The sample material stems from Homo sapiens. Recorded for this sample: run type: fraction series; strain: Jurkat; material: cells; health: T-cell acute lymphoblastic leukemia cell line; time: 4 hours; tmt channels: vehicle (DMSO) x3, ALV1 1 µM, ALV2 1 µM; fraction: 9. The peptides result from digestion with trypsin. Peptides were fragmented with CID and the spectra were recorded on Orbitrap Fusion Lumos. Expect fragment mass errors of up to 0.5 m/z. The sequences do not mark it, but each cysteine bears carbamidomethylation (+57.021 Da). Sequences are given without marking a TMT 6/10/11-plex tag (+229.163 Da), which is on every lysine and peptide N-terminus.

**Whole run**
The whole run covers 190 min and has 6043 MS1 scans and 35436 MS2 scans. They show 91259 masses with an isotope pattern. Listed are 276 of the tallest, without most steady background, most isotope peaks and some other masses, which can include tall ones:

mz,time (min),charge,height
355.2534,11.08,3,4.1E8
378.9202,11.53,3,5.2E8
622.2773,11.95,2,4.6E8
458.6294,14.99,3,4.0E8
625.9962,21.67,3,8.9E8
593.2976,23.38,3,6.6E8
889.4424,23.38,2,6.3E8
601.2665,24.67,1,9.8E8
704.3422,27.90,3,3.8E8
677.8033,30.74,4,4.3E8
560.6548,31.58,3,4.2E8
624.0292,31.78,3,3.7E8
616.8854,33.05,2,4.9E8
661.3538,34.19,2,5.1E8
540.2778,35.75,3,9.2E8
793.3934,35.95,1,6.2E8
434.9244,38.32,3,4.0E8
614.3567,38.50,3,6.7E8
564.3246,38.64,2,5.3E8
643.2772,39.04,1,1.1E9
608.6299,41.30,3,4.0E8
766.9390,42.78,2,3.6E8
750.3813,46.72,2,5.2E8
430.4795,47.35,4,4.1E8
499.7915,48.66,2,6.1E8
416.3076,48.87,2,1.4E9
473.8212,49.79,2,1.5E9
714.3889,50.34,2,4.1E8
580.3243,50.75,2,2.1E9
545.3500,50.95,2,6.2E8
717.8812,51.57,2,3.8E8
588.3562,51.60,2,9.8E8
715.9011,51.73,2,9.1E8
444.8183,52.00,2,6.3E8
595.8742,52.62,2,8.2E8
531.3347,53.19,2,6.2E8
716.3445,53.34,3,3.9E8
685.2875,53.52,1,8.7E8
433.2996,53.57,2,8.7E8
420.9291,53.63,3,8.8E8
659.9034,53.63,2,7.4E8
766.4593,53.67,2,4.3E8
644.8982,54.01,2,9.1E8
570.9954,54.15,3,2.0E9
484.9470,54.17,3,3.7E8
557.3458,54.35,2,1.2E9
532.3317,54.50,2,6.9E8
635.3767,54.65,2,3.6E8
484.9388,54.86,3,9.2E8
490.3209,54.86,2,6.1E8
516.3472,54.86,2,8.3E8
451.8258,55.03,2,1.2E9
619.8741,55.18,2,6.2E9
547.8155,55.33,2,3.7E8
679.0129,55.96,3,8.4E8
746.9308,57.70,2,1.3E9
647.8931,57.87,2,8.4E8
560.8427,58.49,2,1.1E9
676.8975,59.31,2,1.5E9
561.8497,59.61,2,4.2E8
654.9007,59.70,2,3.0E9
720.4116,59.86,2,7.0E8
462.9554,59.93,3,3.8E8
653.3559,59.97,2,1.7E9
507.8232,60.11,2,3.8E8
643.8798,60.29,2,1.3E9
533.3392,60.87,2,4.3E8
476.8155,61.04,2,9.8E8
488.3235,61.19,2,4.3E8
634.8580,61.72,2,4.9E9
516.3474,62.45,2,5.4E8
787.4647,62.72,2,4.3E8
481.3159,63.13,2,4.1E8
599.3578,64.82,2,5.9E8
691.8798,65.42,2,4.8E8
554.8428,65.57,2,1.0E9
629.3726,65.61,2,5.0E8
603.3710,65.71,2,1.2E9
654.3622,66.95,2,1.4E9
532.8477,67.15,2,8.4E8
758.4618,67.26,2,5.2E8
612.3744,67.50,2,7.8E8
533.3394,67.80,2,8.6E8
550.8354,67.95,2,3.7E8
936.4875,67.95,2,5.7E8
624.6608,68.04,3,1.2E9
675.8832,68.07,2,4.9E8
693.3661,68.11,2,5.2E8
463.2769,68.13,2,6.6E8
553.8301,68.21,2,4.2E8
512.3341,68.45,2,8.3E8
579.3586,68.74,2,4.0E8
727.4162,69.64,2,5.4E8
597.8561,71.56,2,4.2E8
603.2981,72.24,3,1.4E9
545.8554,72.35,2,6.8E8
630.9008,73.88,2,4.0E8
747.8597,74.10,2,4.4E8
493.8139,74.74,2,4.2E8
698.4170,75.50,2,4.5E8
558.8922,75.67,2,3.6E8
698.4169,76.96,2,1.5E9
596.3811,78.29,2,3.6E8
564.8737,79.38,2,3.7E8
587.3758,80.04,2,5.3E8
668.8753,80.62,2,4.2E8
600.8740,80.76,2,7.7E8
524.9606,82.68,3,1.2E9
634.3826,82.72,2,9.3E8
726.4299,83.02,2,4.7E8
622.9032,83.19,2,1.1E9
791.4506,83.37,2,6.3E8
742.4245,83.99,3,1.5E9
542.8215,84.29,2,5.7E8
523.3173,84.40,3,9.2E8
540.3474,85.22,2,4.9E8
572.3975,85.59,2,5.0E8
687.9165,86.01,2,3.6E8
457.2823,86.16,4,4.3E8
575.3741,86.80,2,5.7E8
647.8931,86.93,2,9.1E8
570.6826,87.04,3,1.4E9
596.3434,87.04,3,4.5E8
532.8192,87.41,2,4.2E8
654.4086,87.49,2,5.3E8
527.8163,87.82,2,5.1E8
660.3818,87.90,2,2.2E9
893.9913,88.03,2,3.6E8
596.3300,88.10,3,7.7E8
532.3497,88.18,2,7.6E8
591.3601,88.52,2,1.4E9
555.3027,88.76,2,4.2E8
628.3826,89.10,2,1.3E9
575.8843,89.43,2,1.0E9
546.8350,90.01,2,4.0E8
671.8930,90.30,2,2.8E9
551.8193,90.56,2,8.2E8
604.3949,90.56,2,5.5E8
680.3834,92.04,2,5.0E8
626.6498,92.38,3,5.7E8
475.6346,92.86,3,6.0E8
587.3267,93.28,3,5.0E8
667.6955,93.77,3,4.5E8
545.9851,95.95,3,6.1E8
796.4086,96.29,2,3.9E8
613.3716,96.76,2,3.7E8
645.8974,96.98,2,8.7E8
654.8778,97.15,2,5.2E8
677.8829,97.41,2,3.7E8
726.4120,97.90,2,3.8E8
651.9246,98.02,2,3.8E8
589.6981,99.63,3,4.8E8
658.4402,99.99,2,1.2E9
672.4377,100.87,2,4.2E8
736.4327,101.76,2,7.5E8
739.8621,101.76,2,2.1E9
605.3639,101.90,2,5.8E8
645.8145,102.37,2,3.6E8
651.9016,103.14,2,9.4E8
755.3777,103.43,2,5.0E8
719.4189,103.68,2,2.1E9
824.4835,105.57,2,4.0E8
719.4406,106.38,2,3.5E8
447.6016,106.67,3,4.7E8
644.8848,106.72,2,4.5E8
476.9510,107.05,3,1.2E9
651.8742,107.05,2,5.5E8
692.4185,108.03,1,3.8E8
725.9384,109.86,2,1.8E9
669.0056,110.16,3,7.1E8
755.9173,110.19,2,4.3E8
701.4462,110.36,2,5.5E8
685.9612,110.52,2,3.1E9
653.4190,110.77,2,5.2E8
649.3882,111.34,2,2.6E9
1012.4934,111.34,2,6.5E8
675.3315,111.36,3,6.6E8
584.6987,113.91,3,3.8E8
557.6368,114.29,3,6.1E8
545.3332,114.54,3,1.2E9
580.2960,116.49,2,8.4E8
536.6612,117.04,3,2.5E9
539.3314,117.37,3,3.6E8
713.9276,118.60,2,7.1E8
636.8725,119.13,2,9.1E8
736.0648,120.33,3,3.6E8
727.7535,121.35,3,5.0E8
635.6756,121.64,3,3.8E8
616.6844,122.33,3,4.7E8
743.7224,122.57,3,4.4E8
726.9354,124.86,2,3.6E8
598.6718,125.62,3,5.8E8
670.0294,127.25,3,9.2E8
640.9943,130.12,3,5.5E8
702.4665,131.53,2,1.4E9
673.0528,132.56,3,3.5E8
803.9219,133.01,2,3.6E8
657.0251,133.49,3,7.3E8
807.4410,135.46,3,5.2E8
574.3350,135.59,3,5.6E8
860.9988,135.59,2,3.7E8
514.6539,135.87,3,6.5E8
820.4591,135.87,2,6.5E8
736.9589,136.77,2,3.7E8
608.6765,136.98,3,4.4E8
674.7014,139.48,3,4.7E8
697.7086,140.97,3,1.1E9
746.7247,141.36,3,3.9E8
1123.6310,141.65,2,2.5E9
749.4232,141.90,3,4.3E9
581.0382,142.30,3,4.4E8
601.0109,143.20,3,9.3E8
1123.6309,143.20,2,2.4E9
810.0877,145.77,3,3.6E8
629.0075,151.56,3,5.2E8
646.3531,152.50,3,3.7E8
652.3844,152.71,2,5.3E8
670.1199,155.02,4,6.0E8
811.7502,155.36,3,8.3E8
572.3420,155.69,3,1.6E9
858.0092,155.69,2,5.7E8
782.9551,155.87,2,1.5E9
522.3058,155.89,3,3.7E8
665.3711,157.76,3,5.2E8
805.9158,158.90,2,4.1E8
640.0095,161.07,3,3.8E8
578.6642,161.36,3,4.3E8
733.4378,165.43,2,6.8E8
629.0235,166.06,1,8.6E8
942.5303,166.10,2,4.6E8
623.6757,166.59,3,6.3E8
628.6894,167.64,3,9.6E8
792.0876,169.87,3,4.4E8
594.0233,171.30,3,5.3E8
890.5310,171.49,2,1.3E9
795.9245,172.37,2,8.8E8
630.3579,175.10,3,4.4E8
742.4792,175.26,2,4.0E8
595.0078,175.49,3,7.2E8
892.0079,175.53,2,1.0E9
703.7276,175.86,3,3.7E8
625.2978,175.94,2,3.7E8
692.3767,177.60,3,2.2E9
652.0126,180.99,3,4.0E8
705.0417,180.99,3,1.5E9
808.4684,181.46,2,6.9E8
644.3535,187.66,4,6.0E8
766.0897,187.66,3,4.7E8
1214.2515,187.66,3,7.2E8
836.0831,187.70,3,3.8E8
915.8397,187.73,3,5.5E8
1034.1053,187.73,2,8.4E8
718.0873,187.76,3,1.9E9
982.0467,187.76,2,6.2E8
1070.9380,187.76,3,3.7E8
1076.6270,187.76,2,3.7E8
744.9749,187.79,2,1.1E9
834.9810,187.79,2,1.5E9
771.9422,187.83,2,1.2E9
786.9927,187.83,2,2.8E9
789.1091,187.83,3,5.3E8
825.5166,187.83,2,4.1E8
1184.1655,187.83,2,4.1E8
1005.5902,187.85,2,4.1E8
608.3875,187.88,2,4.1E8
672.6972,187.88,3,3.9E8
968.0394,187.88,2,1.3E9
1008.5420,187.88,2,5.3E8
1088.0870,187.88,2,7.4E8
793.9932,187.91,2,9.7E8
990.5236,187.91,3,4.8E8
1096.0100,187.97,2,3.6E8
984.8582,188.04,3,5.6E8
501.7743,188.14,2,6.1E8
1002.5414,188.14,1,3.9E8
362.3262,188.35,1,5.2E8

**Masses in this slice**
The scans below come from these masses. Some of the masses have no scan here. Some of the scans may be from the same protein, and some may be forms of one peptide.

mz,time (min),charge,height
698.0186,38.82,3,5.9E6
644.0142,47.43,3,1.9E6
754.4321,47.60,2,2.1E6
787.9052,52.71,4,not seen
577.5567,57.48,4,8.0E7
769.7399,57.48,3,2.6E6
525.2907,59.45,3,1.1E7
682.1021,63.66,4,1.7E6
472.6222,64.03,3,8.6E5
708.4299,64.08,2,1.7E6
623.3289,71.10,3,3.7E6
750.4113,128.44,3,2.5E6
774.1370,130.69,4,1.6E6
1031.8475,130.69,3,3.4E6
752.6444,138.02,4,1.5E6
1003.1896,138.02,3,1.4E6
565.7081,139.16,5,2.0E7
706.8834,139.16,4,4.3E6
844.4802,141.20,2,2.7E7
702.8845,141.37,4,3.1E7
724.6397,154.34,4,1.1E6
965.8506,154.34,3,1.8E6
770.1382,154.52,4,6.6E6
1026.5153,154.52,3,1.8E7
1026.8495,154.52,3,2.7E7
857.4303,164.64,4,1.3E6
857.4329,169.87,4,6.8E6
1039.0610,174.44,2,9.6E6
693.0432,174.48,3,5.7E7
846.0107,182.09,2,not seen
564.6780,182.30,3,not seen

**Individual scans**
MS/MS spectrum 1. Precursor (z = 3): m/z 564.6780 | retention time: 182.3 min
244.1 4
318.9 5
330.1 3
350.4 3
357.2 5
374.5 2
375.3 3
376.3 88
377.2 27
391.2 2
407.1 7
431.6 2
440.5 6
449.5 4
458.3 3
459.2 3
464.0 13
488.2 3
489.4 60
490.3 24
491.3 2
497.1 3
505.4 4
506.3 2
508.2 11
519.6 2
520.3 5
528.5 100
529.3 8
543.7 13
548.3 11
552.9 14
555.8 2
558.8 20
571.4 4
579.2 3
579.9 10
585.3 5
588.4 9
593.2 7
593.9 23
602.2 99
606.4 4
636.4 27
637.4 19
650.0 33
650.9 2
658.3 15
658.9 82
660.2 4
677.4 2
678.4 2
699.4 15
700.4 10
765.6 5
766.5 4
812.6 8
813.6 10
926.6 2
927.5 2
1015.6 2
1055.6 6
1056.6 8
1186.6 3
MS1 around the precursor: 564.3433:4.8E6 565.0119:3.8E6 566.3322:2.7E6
Candidate peptides:
1) EVLQLNEFLK as its M+1 isotope	99%
From: Centrosomal protein of 85 kDa-like (CEP85L, Q5SZL2)
Fragment annotation:
| m/z | ion |
|---|---|
| 376.3 | y1 |
| 377.2 | y1 isotope |
| 440.5 | y5++ |
| 458.3 | b2 |
| 464.0 | b6++ |
| 489.4 | y2 |
| 490.3 | y2 isotope |
| 528.5 | b7++ |
| 571.4 | b3 |
| 602.2 | b8++ |
| 636.4 | y3 |
| 699.4 | b4 |
| 765.6 | y4 |
| 812.6 | b5 |
| 926.6 | b6 |
| 1055.6 | b7 |

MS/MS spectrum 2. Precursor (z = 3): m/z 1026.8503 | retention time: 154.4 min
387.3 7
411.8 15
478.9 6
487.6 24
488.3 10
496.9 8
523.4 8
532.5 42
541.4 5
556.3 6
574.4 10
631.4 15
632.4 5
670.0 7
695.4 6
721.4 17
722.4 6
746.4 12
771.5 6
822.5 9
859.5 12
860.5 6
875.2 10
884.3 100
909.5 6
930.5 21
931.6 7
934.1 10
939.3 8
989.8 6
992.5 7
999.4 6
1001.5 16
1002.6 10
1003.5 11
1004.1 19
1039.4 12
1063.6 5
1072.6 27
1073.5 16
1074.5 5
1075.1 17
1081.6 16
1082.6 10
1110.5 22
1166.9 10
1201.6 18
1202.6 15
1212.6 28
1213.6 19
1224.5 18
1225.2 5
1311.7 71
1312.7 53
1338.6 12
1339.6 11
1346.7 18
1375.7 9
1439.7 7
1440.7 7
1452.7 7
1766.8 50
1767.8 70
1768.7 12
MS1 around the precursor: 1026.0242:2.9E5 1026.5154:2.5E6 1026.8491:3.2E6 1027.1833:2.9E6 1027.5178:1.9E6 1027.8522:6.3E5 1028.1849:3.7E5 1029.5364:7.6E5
Candidate peptides:
1) VSASFTSTAMVPETTHEAAAIDEDVLR as its M+1 isotope	99%
From: RING-type E3 ubiquitin-protein ligase PPIL2 (PPIL2, Q13356)
Fragment annotation:
| m/z | ion |
|---|---|
| 387.3 | y3 |
| 411.8 | b6++ |
| 541.4 | b9++ |
| 556.3 | b4-H2O |
| 574.4 | b4 |
| 631.4 | y5 |
| 632.4 | y5 isotope |
| 670.0 | y12++ |
| 721.4 | b5 |
| 722.4 | b5 isotope |
| 746.4 | y6 |
| 822.5 | b6 |
| 859.5 | y7 |
| 860.5 | y7 isotope |
| 884.3 | y16++ |
| 909.5 | b7 |
| 930.5 | y8 |
| 931.6 | y8 isotope |
| 939.3 | b16++ |
| 992.5 | b8-H2O |
| 1001.5 | y9 |
| 1002.6 | y9 isotope |
| 1003.5 | b17++ |
| 1039.4 | b18++ |
| 1063.6 | b9-H2O |
| 1072.6 | y10 |
| 1073.5 | y10 isotope |
| 1081.6 | b9 |
| 1082.6 | b9 isotope |
| 1110.5 | b20++ |
| 1166.9 | b21++ |
| 1201.6 | y11 |
| 1202.6 | y11 isotope |
| 1212.6 | b10 |
| 1213.6 | b10 isotope |
| 1224.5 | b22++ |
| 1311.7 | b11 |
| 1312.7 | b11 isotope |
| 1338.6 | y12 |
| 1339.6 | y12 isotope |
| 1439.7 | y13 |
| 1440.7 | y13 isotope |
| 1452.7 | b26++ |
| 1766.8 | y16 |

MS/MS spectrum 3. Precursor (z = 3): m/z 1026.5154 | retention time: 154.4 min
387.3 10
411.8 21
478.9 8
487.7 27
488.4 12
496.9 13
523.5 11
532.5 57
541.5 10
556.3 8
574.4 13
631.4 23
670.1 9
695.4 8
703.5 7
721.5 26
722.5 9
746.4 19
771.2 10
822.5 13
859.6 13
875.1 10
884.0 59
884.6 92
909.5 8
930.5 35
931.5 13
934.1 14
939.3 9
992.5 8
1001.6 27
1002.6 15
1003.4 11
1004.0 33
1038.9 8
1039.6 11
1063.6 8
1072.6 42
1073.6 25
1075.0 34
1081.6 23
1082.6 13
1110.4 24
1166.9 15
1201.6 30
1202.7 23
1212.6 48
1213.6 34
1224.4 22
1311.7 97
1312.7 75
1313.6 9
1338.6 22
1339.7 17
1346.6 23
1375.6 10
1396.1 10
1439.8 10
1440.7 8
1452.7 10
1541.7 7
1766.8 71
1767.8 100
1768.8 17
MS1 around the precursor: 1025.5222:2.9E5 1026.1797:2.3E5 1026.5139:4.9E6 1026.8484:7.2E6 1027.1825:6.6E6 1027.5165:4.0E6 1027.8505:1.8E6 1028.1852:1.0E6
Candidate peptides:
1) VSASFTSTAMVPETTHEAAAIDEDVLR	99%
From: RING-type E3 ubiquitin-protein ligase PPIL2 (PPIL2, Q13356)
Fragment annotation:
| m/z | ion |
|---|---|
| 387.3 | y3 |
| 411.8 | b6++ |
| 541.5 | b9++ |
| 556.3 | b4-H2O |
| 574.4 | b4 |
| 631.4 | y5 |
| 670.1 | y12++ |
| 703.5 | b5-H2O |
| 721.5 | b5 |
| 722.5 | b5 isotope |
| 746.4 | y6 |
| 771.2 | y14++ |
| 822.5 | b6 |
| 859.6 | y7 |
| 875.1 | y16-H2O++ |
| 884.0 | y16++ |
| 909.5 | b7 |
| 930.5 | y8 |
| 931.5 | y8 isotope |
| 939.3 | b16++ |
| 992.5 | b8-H2O |
| 1001.6 | y9 |
| 1002.6 | y9 isotope |
| 1038.9 | b18++ |
| 1063.6 | b9-H2O |
| 1072.6 | y10 |
| 1073.6 | y10 isotope |
| 1075.0 | b19++ |
| 1081.6 | b9 |
| 1082.6 | b9 isotope |
| 1110.4 | b20++ |
| 1166.9 | b21++ |
| 1201.6 | y11 |
| 1202.7 | y11 isotope |
| 1212.6 | b10 |
| 1213.6 | b10 isotope |
| 1224.4 | b22++ |
| 1311.7 | b11 |
| 1312.7 | b11 isotope |
| 1338.6 | y12 |
| 1339.7 | y12 isotope |
| 1346.6 | b24++ |
| 1375.6 | y26++ |
| 1396.1 | b25++ |
| 1439.8 | y13 |
| 1440.7 | y13 isotope |
| 1452.7 | b26++ |
| 1766.8 | y16 |

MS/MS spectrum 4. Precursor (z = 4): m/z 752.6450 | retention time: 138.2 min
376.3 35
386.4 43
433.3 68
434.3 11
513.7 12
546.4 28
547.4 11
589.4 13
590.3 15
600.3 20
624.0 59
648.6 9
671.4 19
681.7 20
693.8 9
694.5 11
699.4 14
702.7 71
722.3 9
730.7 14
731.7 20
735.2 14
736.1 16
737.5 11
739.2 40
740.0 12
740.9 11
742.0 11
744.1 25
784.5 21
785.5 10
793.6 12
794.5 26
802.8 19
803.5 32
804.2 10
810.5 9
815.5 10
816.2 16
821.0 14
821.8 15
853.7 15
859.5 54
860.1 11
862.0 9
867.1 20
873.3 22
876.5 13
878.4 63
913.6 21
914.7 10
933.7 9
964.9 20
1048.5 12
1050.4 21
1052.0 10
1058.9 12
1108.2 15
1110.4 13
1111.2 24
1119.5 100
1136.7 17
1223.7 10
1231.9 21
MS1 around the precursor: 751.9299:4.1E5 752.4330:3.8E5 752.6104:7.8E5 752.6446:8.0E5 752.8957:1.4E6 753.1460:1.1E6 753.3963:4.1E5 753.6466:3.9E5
Candidate peptides:
1) QLEALENDNFQDDPHAGLPQLGK	99%
From: Zinc finger HIT domain-containing protein 1 (ZNHIT1, O43257)
Fragment annotation:
| m/z | ion |
|---|---|
| 376.3 | y1 |
| 386.4 | y5++ |
| 433.3 | y2 |
| 434.3 | y2 isotope |
| 546.4 | y3 |
| 547.4 | y3 isotope |
| 624.0 | y10++ |
| 671.4 | b4 |
| 681.7 | y11++ |
| 739.2 | y12++ |
| 784.5 | b5 |
| 785.5 | b5 isotope |
| 876.5 | y14++ |
| 913.6 | b6 |
| 914.7 | b6 isotope |
| 933.7 | y15++ |
| 1119.5 | b18++ |
| 1231.9 | b20++ |

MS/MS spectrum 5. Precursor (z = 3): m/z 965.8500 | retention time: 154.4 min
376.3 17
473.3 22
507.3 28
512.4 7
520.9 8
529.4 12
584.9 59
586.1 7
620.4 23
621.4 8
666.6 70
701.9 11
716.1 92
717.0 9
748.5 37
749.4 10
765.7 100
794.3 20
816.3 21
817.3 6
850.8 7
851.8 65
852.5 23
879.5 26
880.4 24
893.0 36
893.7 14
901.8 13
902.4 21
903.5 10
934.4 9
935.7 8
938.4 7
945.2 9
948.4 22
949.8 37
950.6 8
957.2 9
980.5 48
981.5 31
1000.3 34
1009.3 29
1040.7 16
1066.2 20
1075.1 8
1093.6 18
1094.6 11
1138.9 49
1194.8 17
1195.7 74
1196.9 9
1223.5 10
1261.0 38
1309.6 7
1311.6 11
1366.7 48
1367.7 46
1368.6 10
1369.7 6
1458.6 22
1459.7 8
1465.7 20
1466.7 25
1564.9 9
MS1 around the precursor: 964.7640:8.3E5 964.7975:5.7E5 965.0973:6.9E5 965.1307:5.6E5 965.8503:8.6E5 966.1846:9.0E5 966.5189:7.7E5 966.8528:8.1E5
Candidate peptides:
1) SVVATESHQYVVGDTITMQLMK	99%
From: E3 ubiquitin-protein ligase RNF10 (RNF10, Q8N5U6)
Fragment annotation:
| m/z | ion |
|---|---|
| 376.3 | y1 |
| 507.3 | y2 |
| 520.9 | b8++ |
| 584.9 | b9++ |
| 620.4 | y3 |
| 621.4 | y3 isotope |
| 666.6 | b10++ |
| 716.1 | b11++ |
| 748.5 | y4 |
| 749.4 | y4 isotope |
| 765.7 | b12++ |
| 794.3 | b13++ or y19+++ |
| 851.8 | b14++ |
| 879.5 | y5 |
| 893.0 | b15-H2O++ |
| 902.4 | b15++ |
| 980.5 | y6 |
| 981.5 | y6 isotope |
| 1009.3 | b17++ |
| 1040.7 | y16++ or b8 |
| 1093.6 | y7 |
| 1094.6 | y7 isotope |
| 1138.9 | b19++ |
| 1194.8 | y8 |
| 1261.0 | b21++ |
| 1309.6 | y9 |
| 1366.7 | y10 |
| 1367.7 | y10 isotope |
| 1465.7 | y11 |
| 1564.9 | y12 |

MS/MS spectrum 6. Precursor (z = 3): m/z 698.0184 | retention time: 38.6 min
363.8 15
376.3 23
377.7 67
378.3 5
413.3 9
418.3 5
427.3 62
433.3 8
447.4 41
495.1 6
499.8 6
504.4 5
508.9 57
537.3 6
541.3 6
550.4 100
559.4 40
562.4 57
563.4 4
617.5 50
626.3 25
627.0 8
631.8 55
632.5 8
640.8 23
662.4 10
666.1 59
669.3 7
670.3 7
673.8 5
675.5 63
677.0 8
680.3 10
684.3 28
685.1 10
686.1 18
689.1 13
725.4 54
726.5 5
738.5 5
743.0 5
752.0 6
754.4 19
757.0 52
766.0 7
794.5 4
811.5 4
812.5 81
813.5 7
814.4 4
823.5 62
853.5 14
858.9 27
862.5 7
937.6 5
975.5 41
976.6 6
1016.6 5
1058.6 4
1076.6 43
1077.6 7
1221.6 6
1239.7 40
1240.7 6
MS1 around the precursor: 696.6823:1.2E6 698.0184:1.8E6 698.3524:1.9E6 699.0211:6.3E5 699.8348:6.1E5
Candidate peptides:
1) GASGDHVYTYSYDAK	99%
From: GPI ethanolamine phosphate transferase 1 (PIGN, O95427)
Fragment annotation:
| m/z | ion |
|---|---|
| 376.3 | y1 |
| 377.7 | b6++ |
| 418.3 | b7-H2O++ |
| 427.3 | b7++ or b3-H2O |
| 447.4 | y2 |
| 499.8 | b8-H2O++ |
| 508.9 | b8++ |
| 550.4 | y12+++ or b9-H2O++ |
| 559.4 | b9++ |
| 562.4 | y3 |
| 563.4 | y3 isotope |
| 631.8 | b10-H2O++ |
| 640.8 | b10++ |
| 675.5 | b11-H2O++ |
| 684.3 | b11++ |
| 725.4 | y4 |
| 738.5 | y10++ |
| 754.4 | b6 |
| 757.0 | b12-H2O++ |
| 766.0 | b12++ |
| 794.5 | y5-H2O |
| 812.5 | y5 |
| 813.5 | y5 isotope |
| 823.5 | b13++ |
| 853.5 | b7 |
| 858.9 | b14++ or y13-H2O++ |
| 975.5 | y6 |
| 976.6 | y6 isotope |
| 1016.6 | b8 |
| 1058.6 | y7-H2O |
| 1076.6 | y7 |
| 1077.6 | y7 isotope |
| 1221.6 | y8-H2O |
| 1239.7 | y8 |
| 1240.7 | y8 isotope |

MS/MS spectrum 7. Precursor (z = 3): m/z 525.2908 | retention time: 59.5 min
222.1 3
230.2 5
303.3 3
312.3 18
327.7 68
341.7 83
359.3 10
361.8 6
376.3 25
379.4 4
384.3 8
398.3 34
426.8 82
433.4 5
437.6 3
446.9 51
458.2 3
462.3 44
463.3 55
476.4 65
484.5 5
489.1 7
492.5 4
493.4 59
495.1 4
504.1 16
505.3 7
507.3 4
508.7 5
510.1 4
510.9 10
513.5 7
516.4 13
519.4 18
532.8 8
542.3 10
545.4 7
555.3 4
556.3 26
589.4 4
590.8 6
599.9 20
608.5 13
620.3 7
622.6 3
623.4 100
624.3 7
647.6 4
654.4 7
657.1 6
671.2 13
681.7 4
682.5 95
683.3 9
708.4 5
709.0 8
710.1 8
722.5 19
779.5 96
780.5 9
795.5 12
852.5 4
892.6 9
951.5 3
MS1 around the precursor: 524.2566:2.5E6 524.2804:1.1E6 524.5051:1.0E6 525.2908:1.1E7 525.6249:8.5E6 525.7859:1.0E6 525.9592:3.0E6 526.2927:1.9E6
Candidate peptides:
1) EWHIGVCSK	99%
From: Butyrophilin subfamily 3 member A1 (BTN3A1, O00481) (or a close relative)
Fragment annotation:
| m/z | ion |
|---|---|
| 312.3 | y3++ |
| 341.7 | b3++ |
| 359.3 | b1 |
| 361.8 | y4++ |
| 376.3 | y1 |
| 398.3 | b4++ |
| 426.8 | b5++ |
| 446.9 | y6++ |
| 463.3 | y2 |
| 476.4 | b6++ |
| 519.4 | parent-H2O+++ |
| 545.4 | b2 |
| 556.3 | b7++ |
| 599.9 | b8++ |
| 608.5 | y8++ |
| 623.4 | y3 |
| 624.3 | y3 isotope |
| 654.4 | a3 |
| 682.5 | b3 |
| 683.3 | b3 isotope |
| 722.5 | y4 |
| 779.5 | y5 |
| 780.5 | y5 isotope |
| 795.5 | b4 |
| 852.5 | b5 |
| 892.6 | y6 |
| 951.5 | b6 |

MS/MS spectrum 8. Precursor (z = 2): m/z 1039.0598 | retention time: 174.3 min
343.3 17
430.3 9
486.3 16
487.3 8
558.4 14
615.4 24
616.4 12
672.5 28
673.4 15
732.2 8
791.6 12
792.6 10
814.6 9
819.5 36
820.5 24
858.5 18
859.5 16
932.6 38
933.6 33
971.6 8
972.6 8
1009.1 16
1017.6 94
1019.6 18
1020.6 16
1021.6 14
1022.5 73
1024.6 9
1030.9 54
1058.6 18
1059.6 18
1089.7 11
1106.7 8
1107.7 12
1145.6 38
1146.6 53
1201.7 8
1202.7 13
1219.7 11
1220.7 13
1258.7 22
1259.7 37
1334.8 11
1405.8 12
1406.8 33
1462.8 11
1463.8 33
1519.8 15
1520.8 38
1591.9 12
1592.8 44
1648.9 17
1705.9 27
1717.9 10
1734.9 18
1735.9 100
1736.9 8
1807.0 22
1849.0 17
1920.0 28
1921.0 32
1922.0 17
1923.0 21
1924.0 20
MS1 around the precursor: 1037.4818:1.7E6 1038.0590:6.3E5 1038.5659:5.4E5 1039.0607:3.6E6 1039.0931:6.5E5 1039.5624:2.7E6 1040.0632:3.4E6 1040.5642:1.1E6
Candidate peptides:
1) ISQNFLSSINEEITPR	99%
From: Breakpoint cluster region protein (BCR, P11274)
Fragment annotation:
| m/z | ion |
|---|---|
| 343.3 | b1 |
| 430.3 | b2 |
| 486.3 | y4 |
| 558.4 | b3 |
| 615.4 | y5 |
| 616.4 | y5 isotope |
| 672.5 | b4 |
| 673.4 | b4 isotope |
| 791.6 | a5 |
| 819.5 | b5 |
| 820.5 | b5 isotope |
| 858.5 | y7 |
| 932.6 | b6 |
| 971.6 | y8 |
| 1019.6 | b7 |
| 1058.6 | y9 |
| 1089.7 | b8-NH3 |
| 1106.7 | b8 |
| 1145.6 | y10 |
| 1201.7 | b9-H2O |
| 1202.7 | b9-NH3 |
| 1219.7 | b9 |
| 1258.7 | y11 |
| 1405.8 | y12 |
| 1462.8 | b11 |
| 1519.8 | y13 |
| 1591.9 | b12 |
| 1717.9 | y15-NH3 |
| 1734.9 | y15 |

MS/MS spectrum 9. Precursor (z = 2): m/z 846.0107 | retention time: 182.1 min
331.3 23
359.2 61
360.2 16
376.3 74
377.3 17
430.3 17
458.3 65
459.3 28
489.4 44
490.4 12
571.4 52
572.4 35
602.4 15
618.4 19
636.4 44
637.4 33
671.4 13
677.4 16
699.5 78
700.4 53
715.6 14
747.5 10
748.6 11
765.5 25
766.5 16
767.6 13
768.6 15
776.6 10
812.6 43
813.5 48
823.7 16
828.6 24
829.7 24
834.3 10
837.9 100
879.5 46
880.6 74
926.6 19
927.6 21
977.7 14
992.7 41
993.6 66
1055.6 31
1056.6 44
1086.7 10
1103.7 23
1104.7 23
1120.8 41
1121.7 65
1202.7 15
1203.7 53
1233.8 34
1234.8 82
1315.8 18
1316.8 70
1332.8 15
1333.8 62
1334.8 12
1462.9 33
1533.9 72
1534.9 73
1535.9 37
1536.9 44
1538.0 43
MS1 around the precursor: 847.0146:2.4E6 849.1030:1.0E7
Candidate peptides:
1) EVLQLNEFLK	99%
From: Centrosomal protein of 85 kDa-like (CEP85L, Q5SZL2)
Fragment annotation:
| m/z | ion |
|---|---|
| 331.3 | a1 |
| 359.2 | b1 |
| 360.2 | b1 isotope |
| 376.3 | y1 |
| 377.3 | y1 isotope |
| 430.3 | a2 |
| 458.3 | b2 |
| 459.3 | b2 isotope |
| 489.4 | y2 |
| 490.4 | y2 isotope |
| 571.4 | b3 |
| 618.4 | y3-H2O |
| 636.4 | y3 |
| 671.4 | a4 |
| 699.5 | b4 |
| 747.5 | y4-H2O |
| 748.6 | y4-NH3 |
| 765.5 | y4 |
| 766.5 | y4 isotope |
| 812.6 | b5 |
| 879.5 | y5 |
| 926.6 | b6 |
| 992.7 | y6 |
| 1055.6 | b7 |
| 1103.7 | y7-NH3 |
| 1120.8 | y7 |
| 1202.7 | b8 |
| 1233.8 | y8 |
| 1315.8 | b9 |
| 1332.8 | y9 |

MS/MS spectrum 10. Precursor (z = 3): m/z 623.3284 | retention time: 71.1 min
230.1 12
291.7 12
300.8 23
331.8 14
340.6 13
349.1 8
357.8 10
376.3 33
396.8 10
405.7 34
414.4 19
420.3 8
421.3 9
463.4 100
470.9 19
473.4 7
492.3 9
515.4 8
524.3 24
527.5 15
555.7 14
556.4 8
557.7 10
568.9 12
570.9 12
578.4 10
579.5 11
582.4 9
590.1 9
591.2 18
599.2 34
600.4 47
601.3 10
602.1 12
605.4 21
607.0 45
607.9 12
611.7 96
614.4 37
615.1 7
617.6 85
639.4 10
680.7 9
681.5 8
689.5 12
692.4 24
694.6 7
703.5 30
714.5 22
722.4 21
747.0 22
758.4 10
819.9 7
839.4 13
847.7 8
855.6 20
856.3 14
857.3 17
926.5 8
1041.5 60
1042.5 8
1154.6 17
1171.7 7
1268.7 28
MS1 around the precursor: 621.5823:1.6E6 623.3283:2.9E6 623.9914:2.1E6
Candidate peptides:
1) NSFNFSDLNHSK	99%
From: DNA polymerase zeta catalytic subunit (REV3L, O60673)
Fragment annotation:
| m/z | ion |
|---|---|
| 300.8 | y3++ |
| 357.8 | y4++ |
| 376.3 | y1 |
| 414.4 | y5++ or b2-NH3 |
| 463.4 | y2 |
| 515.4 | y7++ |
| 568.9 | b8-H2O++ |
| 578.4 | b3 |
| 582.4 | y3-H2O |
| 600.4 | y3 |
| 601.3 | y3 isotope |
| 617.6 | parent-H2O+++ |
| 692.4 | b4 |
| 694.6 | b10-H2O++ |
| 703.5 | b10++ |
| 714.5 | y4 |
| 747.0 | b11++ |
| 839.4 | b5 |
| 926.5 | b6 |
| 1041.5 | b7 |
| 1042.5 | b7 isotope |
| 1154.6 | b8 |
| 1268.7 | b9 |

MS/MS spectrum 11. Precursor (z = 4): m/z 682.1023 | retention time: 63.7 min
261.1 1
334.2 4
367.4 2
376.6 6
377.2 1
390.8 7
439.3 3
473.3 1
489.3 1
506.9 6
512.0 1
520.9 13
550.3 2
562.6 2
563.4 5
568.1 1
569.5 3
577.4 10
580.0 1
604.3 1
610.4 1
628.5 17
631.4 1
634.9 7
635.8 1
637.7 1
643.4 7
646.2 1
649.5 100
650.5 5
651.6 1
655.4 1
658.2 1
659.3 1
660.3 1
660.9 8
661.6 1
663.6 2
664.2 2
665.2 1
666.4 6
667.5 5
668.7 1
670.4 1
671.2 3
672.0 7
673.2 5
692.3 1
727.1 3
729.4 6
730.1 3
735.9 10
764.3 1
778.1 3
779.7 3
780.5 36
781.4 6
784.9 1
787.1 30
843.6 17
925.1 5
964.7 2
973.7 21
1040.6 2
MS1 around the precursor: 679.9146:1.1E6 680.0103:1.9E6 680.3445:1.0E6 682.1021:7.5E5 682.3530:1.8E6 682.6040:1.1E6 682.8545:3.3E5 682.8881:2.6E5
Candidate peptides:
1) HQDGLPYIDDSPSSSPHLSSK	99%
From: Breakpoint cluster region protein (BCR, P11274)
Fragment annotation:
| m/z | ion |
|---|---|
| 376.6 | y1 |
| 439.3 | b6++ |
| 520.9 | b7++ |
| 577.4 | b8++ |
| 628.5 | y10++ |
| 634.9 | b9++ |
| 649.5 | y16+++ or b4-H2O |
| 672.0 | y11++ |
| 727.1 | b11-H2O++ |
| 735.9 | b11++ |
| 780.5 | b5 |
| 781.4 | b5 isotope |
| 787.1 | y13++ |
| 843.6 | y14++ |
| 925.1 | y15++ |
| 964.7 | y16-H2O++ |
| 973.7 | y16++ |

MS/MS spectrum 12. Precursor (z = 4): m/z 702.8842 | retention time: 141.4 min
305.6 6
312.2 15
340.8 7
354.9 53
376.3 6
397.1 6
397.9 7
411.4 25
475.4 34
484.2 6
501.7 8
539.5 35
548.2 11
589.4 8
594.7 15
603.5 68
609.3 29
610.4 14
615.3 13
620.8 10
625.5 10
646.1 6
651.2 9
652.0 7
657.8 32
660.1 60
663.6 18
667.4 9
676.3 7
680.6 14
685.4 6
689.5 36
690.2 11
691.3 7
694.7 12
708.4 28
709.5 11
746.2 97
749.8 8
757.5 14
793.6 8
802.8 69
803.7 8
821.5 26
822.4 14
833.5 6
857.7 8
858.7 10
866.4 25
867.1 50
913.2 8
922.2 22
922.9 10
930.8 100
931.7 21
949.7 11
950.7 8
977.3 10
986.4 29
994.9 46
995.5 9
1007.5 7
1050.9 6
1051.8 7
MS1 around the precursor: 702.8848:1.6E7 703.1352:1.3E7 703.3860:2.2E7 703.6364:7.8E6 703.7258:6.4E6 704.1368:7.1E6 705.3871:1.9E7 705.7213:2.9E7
Candidate peptides:
1) HLEVLQQQLLQEQAMLLHDHR	99%
From: a variant or close relative of Mitogen-activated protein kinase kinase kinase kinase 4 (MAP4K4, O95819)
Fragment annotation:
| m/z | ion |
|---|---|
| 312.2 | y2 |
| 354.9 | b4++ |
| 411.4 | b5++ or y10-H2O+++ |
| 475.4 | b6++ |
| 539.5 | b7++ |
| 603.5 | b8++ |
| 609.3 | b3 |
| 610.4 | b3 isotope |
| 620.8 | y15+++ |
| 625.5 | y10++ |
| 660.1 | b9++ |
| 663.6 | y16+++ |
| 689.5 | y11++ |
| 708.4 | b4 |
| 709.5 | b4 isotope |
| 746.2 | y12++ |
| 793.6 | y13-H2O++ or a5 |
| 802.8 | y13++ |
| 821.5 | b5 |
| 822.4 | b5 isotope |
| 866.4 | y14++ |
| 930.8 | y15++ |
| 949.7 | b6 |
| 950.7 | b6 isotope |
| 994.9 | y16++ |
| 1050.9 | y17++ |

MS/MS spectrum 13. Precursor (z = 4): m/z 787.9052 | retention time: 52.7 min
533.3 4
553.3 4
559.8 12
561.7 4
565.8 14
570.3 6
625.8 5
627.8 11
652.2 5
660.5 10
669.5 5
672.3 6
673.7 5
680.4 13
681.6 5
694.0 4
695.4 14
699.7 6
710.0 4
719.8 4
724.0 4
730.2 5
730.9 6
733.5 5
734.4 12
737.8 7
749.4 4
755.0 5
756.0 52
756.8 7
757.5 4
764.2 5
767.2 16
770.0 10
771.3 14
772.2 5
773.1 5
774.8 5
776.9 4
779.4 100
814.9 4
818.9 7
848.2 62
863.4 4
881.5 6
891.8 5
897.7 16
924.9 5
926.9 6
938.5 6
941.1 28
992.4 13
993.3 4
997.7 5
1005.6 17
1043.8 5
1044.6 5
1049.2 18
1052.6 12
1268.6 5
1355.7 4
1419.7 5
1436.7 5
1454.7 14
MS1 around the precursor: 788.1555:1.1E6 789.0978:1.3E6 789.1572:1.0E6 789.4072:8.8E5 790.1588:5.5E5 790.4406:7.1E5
Candidate peptides:
1) SESFSNGNSESVHPALQRPAEPQVPVR	99%
From: Mitogen-activated protein kinase kinase kinase kinase 4 (MAP4K4, O95819)
Fragment annotation:
| m/z | ion |
|---|---|
| 533.3 | b3 |
| 559.8 | y15-H2O+++ |
| 565.8 | y15+++ |
| 627.8 | y17+++ |
| 680.4 | b4 |
| 695.4 | y6 |
| 730.9 | y13++ |
| 749.4 | b5-H2O |
| 767.2 | b5 |
| 779.4 | y14++ |
| 848.2 | y15++ |
| 863.4 | b6-H2O |
| 881.5 | b6 |
| 897.7 | y16++ |
| 938.5 | b7 |
| 941.1 | y17++ |
| 992.4 | y9 or b26+++ |
| 1005.6 | y18++ |
| 1049.2 | y19++ |
| 1052.6 | b8 |
| 1268.6 | b10 |
| 1355.7 | b11 |
| 1436.7 | b12-H2O |
| 1454.7 | b12 |

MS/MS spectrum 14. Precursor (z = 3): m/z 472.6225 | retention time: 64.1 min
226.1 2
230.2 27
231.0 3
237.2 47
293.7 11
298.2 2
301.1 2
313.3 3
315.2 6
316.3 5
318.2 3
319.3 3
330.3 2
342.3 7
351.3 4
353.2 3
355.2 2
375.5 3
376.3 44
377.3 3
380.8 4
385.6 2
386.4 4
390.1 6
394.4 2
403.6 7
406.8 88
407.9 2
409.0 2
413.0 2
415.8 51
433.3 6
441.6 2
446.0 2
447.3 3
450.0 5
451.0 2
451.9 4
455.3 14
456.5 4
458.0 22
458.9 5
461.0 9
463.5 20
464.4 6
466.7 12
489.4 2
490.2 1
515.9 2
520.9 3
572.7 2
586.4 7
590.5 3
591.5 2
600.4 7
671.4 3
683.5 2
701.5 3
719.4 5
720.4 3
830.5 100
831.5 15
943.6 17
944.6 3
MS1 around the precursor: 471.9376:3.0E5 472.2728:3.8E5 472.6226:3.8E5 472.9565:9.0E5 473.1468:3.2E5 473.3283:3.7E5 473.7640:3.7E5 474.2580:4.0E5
Candidate peptides:
1) AEVATELPK	98%
From: Chromodomain-helicase-DNA-binding protein 1-like (CHD1L, Q86WJ1)
Fragment annotation:
| m/z | ion |
|---|---|
| 237.2 | y2++ |
| 293.7 | y3++ |
| 351.3 | b5++ |
| 376.3 | y1 |
| 377.3 | y1 isotope |
| 406.8 | b6-H2O++ |
| 415.8 | b6++ |
| 455.3 | y2-H2O |
| 463.5 | b7-H2O++ |
| 466.7 | parent-H2O+++ |
| 520.9 | b8++ |
| 586.4 | y3 |
| 600.4 | b4 |
| 683.5 | b5-H2O |
| 701.5 | b5 |
| 830.5 | b6 |
| 831.5 | b6 isotope |
| 943.6 | b7 |
| 944.6 | b7 isotope |

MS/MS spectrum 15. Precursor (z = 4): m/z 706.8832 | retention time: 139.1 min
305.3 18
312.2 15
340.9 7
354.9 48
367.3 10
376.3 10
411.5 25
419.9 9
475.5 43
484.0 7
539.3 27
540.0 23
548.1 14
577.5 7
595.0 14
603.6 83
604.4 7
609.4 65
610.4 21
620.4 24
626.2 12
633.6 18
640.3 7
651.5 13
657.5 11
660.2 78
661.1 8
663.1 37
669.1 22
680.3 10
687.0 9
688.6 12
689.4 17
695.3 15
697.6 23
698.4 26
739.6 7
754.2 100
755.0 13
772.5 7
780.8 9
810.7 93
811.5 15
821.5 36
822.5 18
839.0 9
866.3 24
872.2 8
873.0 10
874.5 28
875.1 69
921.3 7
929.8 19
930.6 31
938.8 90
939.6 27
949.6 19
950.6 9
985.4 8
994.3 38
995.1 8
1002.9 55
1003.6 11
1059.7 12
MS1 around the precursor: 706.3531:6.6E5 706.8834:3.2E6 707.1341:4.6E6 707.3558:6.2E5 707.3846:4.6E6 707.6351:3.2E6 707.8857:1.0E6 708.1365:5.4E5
Against scan 12, the neutral mass is about 16.00 Da heavier. Shared peaks include that scan's b4++, b5, b6, b6++, b7++, b8++, b9++ and y2. Shifted by that mass, divided by the ion's charge: that scan's y10++ to 633.6, y11++ to 697.6, y12++ to 754.2, y13++ to 810.7, y14++ to 874.5.
Candidate peptides:
1) HLEVLQQQLLQEQAM[Oxidation]LLHDHR	99%
From: a variant or close relative of Mitogen-activated protein kinase kinase kinase kinase 4 (MAP4K4, O95819)
Fragment annotation:
| m/z | ion |
|---|---|
| 305.3 | b3++ |
| 312.2 | y2 |
| 354.9 | b4++ |
| 367.3 | b1 |
| 411.5 | b5++ |
| 475.5 | b6++ |
| 539.3 | b7++ |
| 603.6 | b8++ |
| 609.4 | b3 |
| 610.4 | b3 isotope |
| 626.2 | y15+++ |
| 633.6 | y10++ |
| 660.2 | b9++ |
| 697.6 | y11++ |
| 739.6 | y18+++ |
| 754.2 | y12++ |
| 772.5 | y6-H2O |
| 780.8 | b11++ |
| 810.7 | y13++ |
| 821.5 | b5 |
| 822.5 | b5 isotope |
| 874.5 | y14++ |
| 938.8 | y15++ |
| 949.6 | b6 |
| 950.6 | b6 isotope |
| 1002.9 | y16++ |

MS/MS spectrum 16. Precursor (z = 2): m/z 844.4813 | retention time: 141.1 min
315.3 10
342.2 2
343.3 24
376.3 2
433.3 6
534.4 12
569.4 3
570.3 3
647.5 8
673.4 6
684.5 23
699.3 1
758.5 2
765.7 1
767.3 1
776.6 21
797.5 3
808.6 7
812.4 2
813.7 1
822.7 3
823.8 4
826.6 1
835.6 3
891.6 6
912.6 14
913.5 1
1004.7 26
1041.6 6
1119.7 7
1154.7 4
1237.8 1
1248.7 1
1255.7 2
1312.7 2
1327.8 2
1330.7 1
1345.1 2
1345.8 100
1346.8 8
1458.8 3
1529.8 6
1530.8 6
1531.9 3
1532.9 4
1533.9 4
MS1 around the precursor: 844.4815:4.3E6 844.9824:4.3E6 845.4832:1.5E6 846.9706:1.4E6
Candidate peptides:
1) IPEDLDEITGK	99%
From: MORC family CW-type zinc finger protein 3 (MORC3, Q14149)
Fragment annotation:
| m/z | ion |
|---|---|
| 315.3 | a1 |
| 343.3 | b1 |
| 376.3 | y1 |
| 433.3 | y2 |
| 534.4 | y3 |
| 569.4 | b3 |
| 647.5 | y4 |
| 673.4 | y10++ |
| 684.5 | b4 |
| 758.5 | y5-H2O |
| 776.6 | y5 |
| 797.5 | b5 |
| 835.6 | parent-H2O++ |
| 891.6 | y6 |
| 912.6 | b6 |
| 913.5 | b6 isotope |
| 1004.7 | y7 |
| 1041.6 | b7 |
| 1119.7 | y8 |
| 1154.7 | b8 |
| 1237.8 | b9-H2O |
| 1248.7 | y9 |
| 1255.7 | b9 |
| 1312.7 | b10 |
| 1327.8 | y10-H2O |
| 1345.8 | y10 |
| 1346.8 | y10 isotope |

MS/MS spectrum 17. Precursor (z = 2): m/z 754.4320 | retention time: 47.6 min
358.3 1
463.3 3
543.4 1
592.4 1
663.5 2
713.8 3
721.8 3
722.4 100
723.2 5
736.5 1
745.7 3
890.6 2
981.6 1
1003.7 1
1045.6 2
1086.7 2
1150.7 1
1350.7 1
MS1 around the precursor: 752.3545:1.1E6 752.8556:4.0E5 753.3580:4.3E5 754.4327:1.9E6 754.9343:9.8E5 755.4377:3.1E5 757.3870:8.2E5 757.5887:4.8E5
Candidate peptides:
1) QM[Oxidation]INLAESK	90%
From: MORC family CW-type zinc finger protein 3 (MORC3, Q14149)
Fragment annotation:
| m/z | ion |
|---|---|
| 463.3 | y2 |
| 592.4 | y3 |
| 745.7 | parent-H2O++ |
| 1045.6 | b7 |

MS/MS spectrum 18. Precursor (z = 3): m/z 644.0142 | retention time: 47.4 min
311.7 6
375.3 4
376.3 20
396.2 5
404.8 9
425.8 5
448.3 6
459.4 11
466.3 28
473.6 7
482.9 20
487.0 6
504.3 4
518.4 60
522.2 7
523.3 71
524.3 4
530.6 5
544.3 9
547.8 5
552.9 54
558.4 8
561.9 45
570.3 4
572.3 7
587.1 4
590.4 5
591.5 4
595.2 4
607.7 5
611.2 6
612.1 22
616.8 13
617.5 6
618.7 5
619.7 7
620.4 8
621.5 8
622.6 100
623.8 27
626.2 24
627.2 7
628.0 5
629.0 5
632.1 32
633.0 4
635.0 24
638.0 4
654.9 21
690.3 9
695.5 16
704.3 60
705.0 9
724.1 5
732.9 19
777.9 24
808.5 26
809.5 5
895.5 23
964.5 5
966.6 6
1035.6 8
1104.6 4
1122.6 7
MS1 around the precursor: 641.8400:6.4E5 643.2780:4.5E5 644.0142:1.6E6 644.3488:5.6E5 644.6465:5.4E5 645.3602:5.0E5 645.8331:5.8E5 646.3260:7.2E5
Candidate peptides:
1) VHPGETNASWVM[Oxidation]K	99%
From: Cytosolic carboxypeptidase 1 (AGTPBP1, Q9UPW5)
Fragment annotation:
| m/z | ion |
|---|---|
| 311.7 | y3++ |
| 375.3 | b5++ |
| 376.3 | y1 |
| 404.8 | y4++ |
| 425.8 | b6++ |
| 466.3 | b2 |
| 482.9 | b7++ |
| 518.4 | b8++ |
| 523.3 | y2 |
| 524.3 | y2 isotope |
| 552.9 | b9-H2O++ |
| 561.9 | b9++ |
| 620.4 | b4 |
| 622.6 | y3 |
| 654.9 | b10++ |
| 695.5 | b11-H2O++ |
| 704.3 | b11++ |
| 732.9 | y11++ |
| 777.9 | b12++ |
| 808.5 | y4 |
| 809.5 | y4 isotope |
| 895.5 | y5 |
| 964.5 | b7 |
| 966.6 | y6 |
| 1035.6 | b8 |
| 1104.6 | b9-H2O |
| 1122.6 | b9 |

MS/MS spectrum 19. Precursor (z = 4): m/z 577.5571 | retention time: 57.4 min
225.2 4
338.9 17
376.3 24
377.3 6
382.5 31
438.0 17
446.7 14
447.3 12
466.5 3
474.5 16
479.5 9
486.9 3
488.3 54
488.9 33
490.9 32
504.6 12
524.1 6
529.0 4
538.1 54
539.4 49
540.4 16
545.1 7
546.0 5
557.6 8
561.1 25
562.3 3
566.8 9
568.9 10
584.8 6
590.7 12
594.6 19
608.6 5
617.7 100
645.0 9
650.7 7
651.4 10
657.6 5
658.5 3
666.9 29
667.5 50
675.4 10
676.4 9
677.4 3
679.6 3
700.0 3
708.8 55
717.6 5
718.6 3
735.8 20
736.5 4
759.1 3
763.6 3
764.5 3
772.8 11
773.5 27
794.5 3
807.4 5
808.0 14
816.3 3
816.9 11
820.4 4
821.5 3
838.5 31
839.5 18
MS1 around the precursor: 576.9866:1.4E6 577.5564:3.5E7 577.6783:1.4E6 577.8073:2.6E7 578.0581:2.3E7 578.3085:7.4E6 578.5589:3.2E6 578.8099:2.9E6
Candidate peptides:
1) ETGGTYHVILDESHYK	99%
From: General transcription factor IIH subunit 2-like protein (GTF2H2C, Q6P1K8) (or a close relative)
Fragment annotation:
| m/z | ion |
|---|---|
| 338.9 | y3++ |
| 376.3 | y1 |
| 377.3 | y1 isotope |
| 382.5 | y4++ |
| 446.7 | y5++ |
| 488.3 | b7++ |
| 490.9 | y10+++ |
| 538.1 | b8++ |
| 539.4 | y2 |
| 540.4 | y2 isotope |
| 561.1 | y7++ |
| 590.7 | b14+++ |
| 594.6 | b9++ |
| 617.7 | y8++ |
| 666.9 | y9++ |
| 675.4 | b5 |
| 708.8 | b11++ |
| 735.8 | y10++ |
| 763.6 | y4 |
| 772.8 | b12++ |
| 820.4 | b6-H2O |
| 821.5 | b6-H2O isotope |
| 838.5 | b6 |
| 839.5 | b6 isotope |

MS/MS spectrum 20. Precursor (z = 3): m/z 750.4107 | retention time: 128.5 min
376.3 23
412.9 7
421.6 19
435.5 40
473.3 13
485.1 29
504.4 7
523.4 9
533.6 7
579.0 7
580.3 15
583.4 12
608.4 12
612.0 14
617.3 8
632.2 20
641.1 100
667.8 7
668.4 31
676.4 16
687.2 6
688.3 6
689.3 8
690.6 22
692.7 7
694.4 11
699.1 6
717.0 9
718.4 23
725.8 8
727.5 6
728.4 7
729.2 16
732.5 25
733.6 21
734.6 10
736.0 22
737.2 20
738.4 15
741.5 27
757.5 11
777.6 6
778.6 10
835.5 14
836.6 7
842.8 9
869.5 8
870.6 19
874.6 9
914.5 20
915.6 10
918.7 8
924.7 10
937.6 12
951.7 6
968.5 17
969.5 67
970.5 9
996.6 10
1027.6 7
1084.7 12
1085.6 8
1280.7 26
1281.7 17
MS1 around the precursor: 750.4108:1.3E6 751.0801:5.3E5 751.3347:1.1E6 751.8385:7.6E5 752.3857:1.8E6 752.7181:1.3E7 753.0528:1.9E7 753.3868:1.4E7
Candidate peptides:
1) VTMN[Deamidated]GHVPVGLYGNGFK	90%
From: MORC family CW-type zinc finger protein 3 (MORC3, Q14149)
Fragment annotation:
| m/z | ion |
|---|---|
| 376.3 | y1 |
| 435.5 | b6++ |
| 523.4 | y2 |
| 580.3 | y3 |
| 583.4 | b9++ |
| 612.0 | b10++ |
| 641.1 | y10++ |
| 668.4 | b11++ |
| 676.4 | b4 |
| 690.6 | y11++ |
| 694.4 | y4 |
| 778.6 | b13++ |
| 835.5 | b14++ |
| 870.6 | b6 |
| 914.5 | y6 |
| 915.6 | y6 isotope |
| 937.6 | b16++ |
| 969.5 | b7 |
| 970.5 | b7 isotope |
| 1027.6 | y7 |
| 1084.7 | y8 |
| 1085.6 | y8 isotope |
| 1280.7 | y10 |
| 1281.7 | y10 isotope |

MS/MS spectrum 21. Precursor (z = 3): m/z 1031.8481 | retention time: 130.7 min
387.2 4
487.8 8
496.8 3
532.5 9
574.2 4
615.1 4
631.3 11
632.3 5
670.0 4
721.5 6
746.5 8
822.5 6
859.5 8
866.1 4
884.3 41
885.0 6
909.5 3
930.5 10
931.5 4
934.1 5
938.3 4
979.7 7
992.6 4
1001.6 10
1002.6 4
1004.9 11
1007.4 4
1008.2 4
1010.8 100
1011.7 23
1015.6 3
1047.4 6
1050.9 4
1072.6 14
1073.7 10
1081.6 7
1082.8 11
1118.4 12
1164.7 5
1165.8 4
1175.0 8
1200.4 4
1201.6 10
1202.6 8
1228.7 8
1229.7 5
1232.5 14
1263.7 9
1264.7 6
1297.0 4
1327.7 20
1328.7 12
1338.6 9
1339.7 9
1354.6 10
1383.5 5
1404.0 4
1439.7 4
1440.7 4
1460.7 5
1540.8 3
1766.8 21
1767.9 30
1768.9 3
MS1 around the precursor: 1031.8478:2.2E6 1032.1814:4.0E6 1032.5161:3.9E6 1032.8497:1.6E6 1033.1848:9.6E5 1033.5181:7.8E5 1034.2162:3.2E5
Relative to scan 3, this peptide measures about 16.00 Da heavier. The peaks in common include scan 3's y9, y10, y11, y12, y12++, y13, y16 and y16++. Moved by the same mass, divided by the ion's charge: scan 3's b10 to 1228.7, b11 to 1327.7, b19++ to 1082.8, b20++ to 1118.4, b22++ to 1232.5.
Candidate peptides:
1) VSASFTSTAM[Oxidation]VPETTHEAAAIDEDVLR	99%
From: RING-type E3 ubiquitin-protein ligase PPIL2 (PPIL2, Q13356)
Fragment annotation:
| m/z | ion |
|---|---|
| 387.2 | y3 |
| 574.2 | b4 |
| 631.3 | y5 |
| 632.3 | y5 isotope |
| 670.0 | y12++ |
| 721.5 | b5 |
| 746.5 | y6 |
| 822.5 | b6 |
| 859.5 | y7 |
| 884.3 | y16++ |
| 909.5 | b7 |
| 930.5 | y8 |
| 931.5 | y8 isotope |
| 992.6 | b8-H2O |
| 1001.6 | y9 |
| 1072.6 | y10 |
| 1073.7 | y10 isotope |
| 1081.6 | b9 |
| 1082.8 | b19++ |
| 1118.4 | b20++ |
| 1201.6 | y11 |
| 1202.6 | y11 isotope |
| 1228.7 | b10 |
| 1229.7 | b10 isotope |
| 1232.5 | b22++ |
| 1327.7 | b11 |
| 1328.7 | b11 isotope |
| 1338.6 | y12 |
| 1354.6 | b24++ |
| 1439.7 | y13 |
| 1540.8 | y14 |
| 1766.8 | y16 |

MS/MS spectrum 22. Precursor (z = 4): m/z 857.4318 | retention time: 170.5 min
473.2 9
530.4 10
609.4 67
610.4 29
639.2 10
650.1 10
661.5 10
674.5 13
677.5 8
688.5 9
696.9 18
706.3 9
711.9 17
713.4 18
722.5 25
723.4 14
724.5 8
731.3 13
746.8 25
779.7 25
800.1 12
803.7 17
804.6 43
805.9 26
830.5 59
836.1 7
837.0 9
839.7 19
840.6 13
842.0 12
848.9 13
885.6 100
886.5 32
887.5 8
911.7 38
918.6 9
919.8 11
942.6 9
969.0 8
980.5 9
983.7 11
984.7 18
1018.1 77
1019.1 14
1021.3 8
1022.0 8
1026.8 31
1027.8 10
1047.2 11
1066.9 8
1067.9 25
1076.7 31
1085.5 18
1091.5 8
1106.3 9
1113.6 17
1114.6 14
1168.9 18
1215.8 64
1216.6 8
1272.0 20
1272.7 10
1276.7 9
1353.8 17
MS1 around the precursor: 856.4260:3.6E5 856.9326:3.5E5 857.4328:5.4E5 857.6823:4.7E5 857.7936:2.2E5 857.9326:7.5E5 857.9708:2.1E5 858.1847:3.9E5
Candidate peptides:
1) VIYGSCAGFHAVDVDSGSVYDIYLPTHVR	90%
From: a variant or close relative of Mitogen-activated protein kinase kinase kinase kinase 4 (MAP4K4, O95819)
Fragment annotation:
| m/z | ion |
|---|---|
| 609.4 | y5 |
| 610.4 | y5 isotope |
| 661.5 | b10++ |
| 696.9 | b11++ or y19-H2O+++ |
| 722.5 | y6 |
| 723.4 | y6 isotope |
| 885.6 | y7 |
| 886.5 | y7 isotope |
| 980.5 | b7 |
| 1018.1 | y18++ |
| 1026.8 | b18++ |
| 1113.6 | y9 |
| 1114.6 | y9 isotope |
| 1272.0 | b22++ |
| 1276.7 | y10 |

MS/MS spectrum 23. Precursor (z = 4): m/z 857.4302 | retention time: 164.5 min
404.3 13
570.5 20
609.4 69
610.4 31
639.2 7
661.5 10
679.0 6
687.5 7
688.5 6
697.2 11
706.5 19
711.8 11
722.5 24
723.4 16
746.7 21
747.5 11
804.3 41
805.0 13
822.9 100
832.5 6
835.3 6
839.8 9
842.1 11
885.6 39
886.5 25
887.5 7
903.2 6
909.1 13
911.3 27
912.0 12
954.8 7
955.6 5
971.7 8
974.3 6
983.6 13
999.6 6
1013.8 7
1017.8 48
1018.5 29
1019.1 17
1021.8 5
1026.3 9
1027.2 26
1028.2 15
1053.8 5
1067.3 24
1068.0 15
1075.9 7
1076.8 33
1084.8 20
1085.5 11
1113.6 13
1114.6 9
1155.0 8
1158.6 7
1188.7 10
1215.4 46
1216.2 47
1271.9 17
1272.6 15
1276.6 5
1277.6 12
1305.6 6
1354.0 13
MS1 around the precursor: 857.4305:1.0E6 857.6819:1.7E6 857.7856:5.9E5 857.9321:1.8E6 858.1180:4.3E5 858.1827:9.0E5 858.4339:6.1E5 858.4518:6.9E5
The same precursor as scan 22, but 6 min earlier. The peaks in common include scan 22's b10++, b22++, y5, y6, y7, y9, y10 and y18++.
Candidate peptides:
1) VIYGSCAGFHAVDVDSGSVYDIYLPTHVR	99%
From: a variant or close relative of Mitogen-activated protein kinase kinase kinase kinase 4 (MAP4K4, O95819)
Fragment annotation:
| m/z | ion |
|---|---|
| 609.4 | y5 |
| 610.4 | y5 isotope |
| 639.2 | y10++ |
| 661.5 | b10++ |
| 722.5 | y6 |
| 746.7 | b12++ |
| 804.3 | y14++ or b13++ |
| 885.6 | y7 |
| 886.5 | y7 isotope |
| 911.3 | y16++ or b15++ |
| 954.8 | b16++ |
| 974.3 | b17-H2O++ |
| 1018.5 | y18++ |
| 1053.8 | y19++ |
| 1067.3 | b19-H2O++ |
| 1075.9 | b19++ |
| 1113.6 | y9 |
| 1114.6 | y9 isotope |
| 1215.4 | b21++ |
| 1271.9 | b22++ |
| 1276.6 | y10 |

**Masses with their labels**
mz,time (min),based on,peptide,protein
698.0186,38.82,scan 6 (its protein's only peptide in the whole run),GASGDHVYTYSYDAK,PIGN (rests on one peptide)
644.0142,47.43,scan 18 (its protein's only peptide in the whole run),VHPGETNASWVM[Oxidation]K,AGTPBP1 (rests on one peptide)
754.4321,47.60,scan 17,QM[Oxidation]INLAESK,MORC3
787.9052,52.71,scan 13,SESFSNGNSESVHPALQRPAEPQVPVR,MAP4K4
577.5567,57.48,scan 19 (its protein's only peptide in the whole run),ETGGTYHVILDESHYK,GTF2H2C (or a close relative) (rests on one peptide)
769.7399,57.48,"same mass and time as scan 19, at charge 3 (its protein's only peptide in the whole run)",ETGGTYHVILDESHYK,GTF2H2C (or a close relative) (rests on one peptide)
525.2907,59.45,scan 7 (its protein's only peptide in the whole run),EWHIGVCSK,BTN3A1 (or a close relative) (rests on one peptide)
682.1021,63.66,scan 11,HQDGLPYIDDSPSSSPHLSSK,BCR
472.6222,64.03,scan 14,AEVATELPK,CHD1L
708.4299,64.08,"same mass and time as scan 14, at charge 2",AEVATELPK,CHD1L
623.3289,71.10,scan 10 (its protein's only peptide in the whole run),NSFNFSDLNHSK,REV3L (rests on one peptide)
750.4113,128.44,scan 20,VTMN[Deamidated]GHVPVGLYGNGFK,MORC3
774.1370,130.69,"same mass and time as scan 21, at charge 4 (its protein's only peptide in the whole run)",VSASFTSTAM[Oxidation]VPETTHEAAAIDEDVLR,PPIL2 (rests on one peptide)
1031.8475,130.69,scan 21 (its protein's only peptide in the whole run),VSASFTSTAM[Oxidation]VPETTHEAAAIDEDVLR,PPIL2 (rests on one peptide)
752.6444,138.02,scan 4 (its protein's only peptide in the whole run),QLEALENDNFQDDPHAGLPQLGK,ZNHIT1 (rests on one peptide)
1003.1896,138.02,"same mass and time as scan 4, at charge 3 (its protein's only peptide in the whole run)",QLEALENDNFQDDPHAGLPQLGK,ZNHIT1 (rests on one peptide)
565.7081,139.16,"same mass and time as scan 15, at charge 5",HLEVLQQQLLQEQAM[Oxidation]LLHDHR,a variant or close relative of MAP4K4
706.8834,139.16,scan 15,HLEVLQQQLLQEQAM[Oxidation]LLHDHR,a variant or close relative of MAP4K4
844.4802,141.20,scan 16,IPEDLDEITGK,MORC3
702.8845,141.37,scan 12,HLEVLQQQLLQEQAMLLHDHR,a variant or close relative of MAP4K4
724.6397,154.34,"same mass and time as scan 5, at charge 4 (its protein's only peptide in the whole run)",SVVATESHQYVVGDTITMQLMK,RNF10 (rests on one peptide)
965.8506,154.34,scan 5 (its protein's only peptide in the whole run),SVVATESHQYVVGDTITMQLMK,RNF10 (rests on one peptide)
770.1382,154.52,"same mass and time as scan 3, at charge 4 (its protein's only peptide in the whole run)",VSASFTSTAMVPETTHEAAAIDEDVLR,PPIL2 (rests on one peptide)
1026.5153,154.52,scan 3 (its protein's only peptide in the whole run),VSASFTSTAMVPETTHEAAAIDEDVLR,PPIL2 (rests on one peptide)
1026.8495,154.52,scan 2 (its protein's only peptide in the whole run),VSASFTSTAMVPETTHEAAAIDEDVLR as its M+1 isotope,PPIL2 (rests on one peptide)
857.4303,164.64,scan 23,VIYGSCAGFHAVDVDSGSVYDIYLPTHVR,a variant or close relative of MAP4K4
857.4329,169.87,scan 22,VIYGSCAGFHAVDVDSGSVYDIYLPTHVR,a variant or close relative of MAP4K4
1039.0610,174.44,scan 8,ISQNFLSSINEEITPR,BCR
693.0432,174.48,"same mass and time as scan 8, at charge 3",ISQNFLSSINEEITPR,BCR
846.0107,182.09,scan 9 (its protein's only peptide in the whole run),EVLQLNEFLK,CEP85L (rests on one peptide)
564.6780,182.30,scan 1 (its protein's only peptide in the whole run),EVLQLNEFLK as its M+1 isotope,CEP85L (rests on one peptide)

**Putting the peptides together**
- Scans 8 and 11: 2 peptides of Breakpoint cluster region protein (BCR, P11274). These scans cover residues 449-469 and 680-695 of its 1271 residues.
- Scans 12, 13, 15, 22 and 23: 3 peptides of Mitogen-activated protein kinase kinase kinase kinase 4 (MAP4K4, O95819) or of its close relatives.
- Scans 16, 17 and 20: 3 peptides of MORC family CW-type zinc finger protein 3 (MORC3, Q14149). These scans cover residues 89-105, 155-163 and 221-231 of its 939 residues.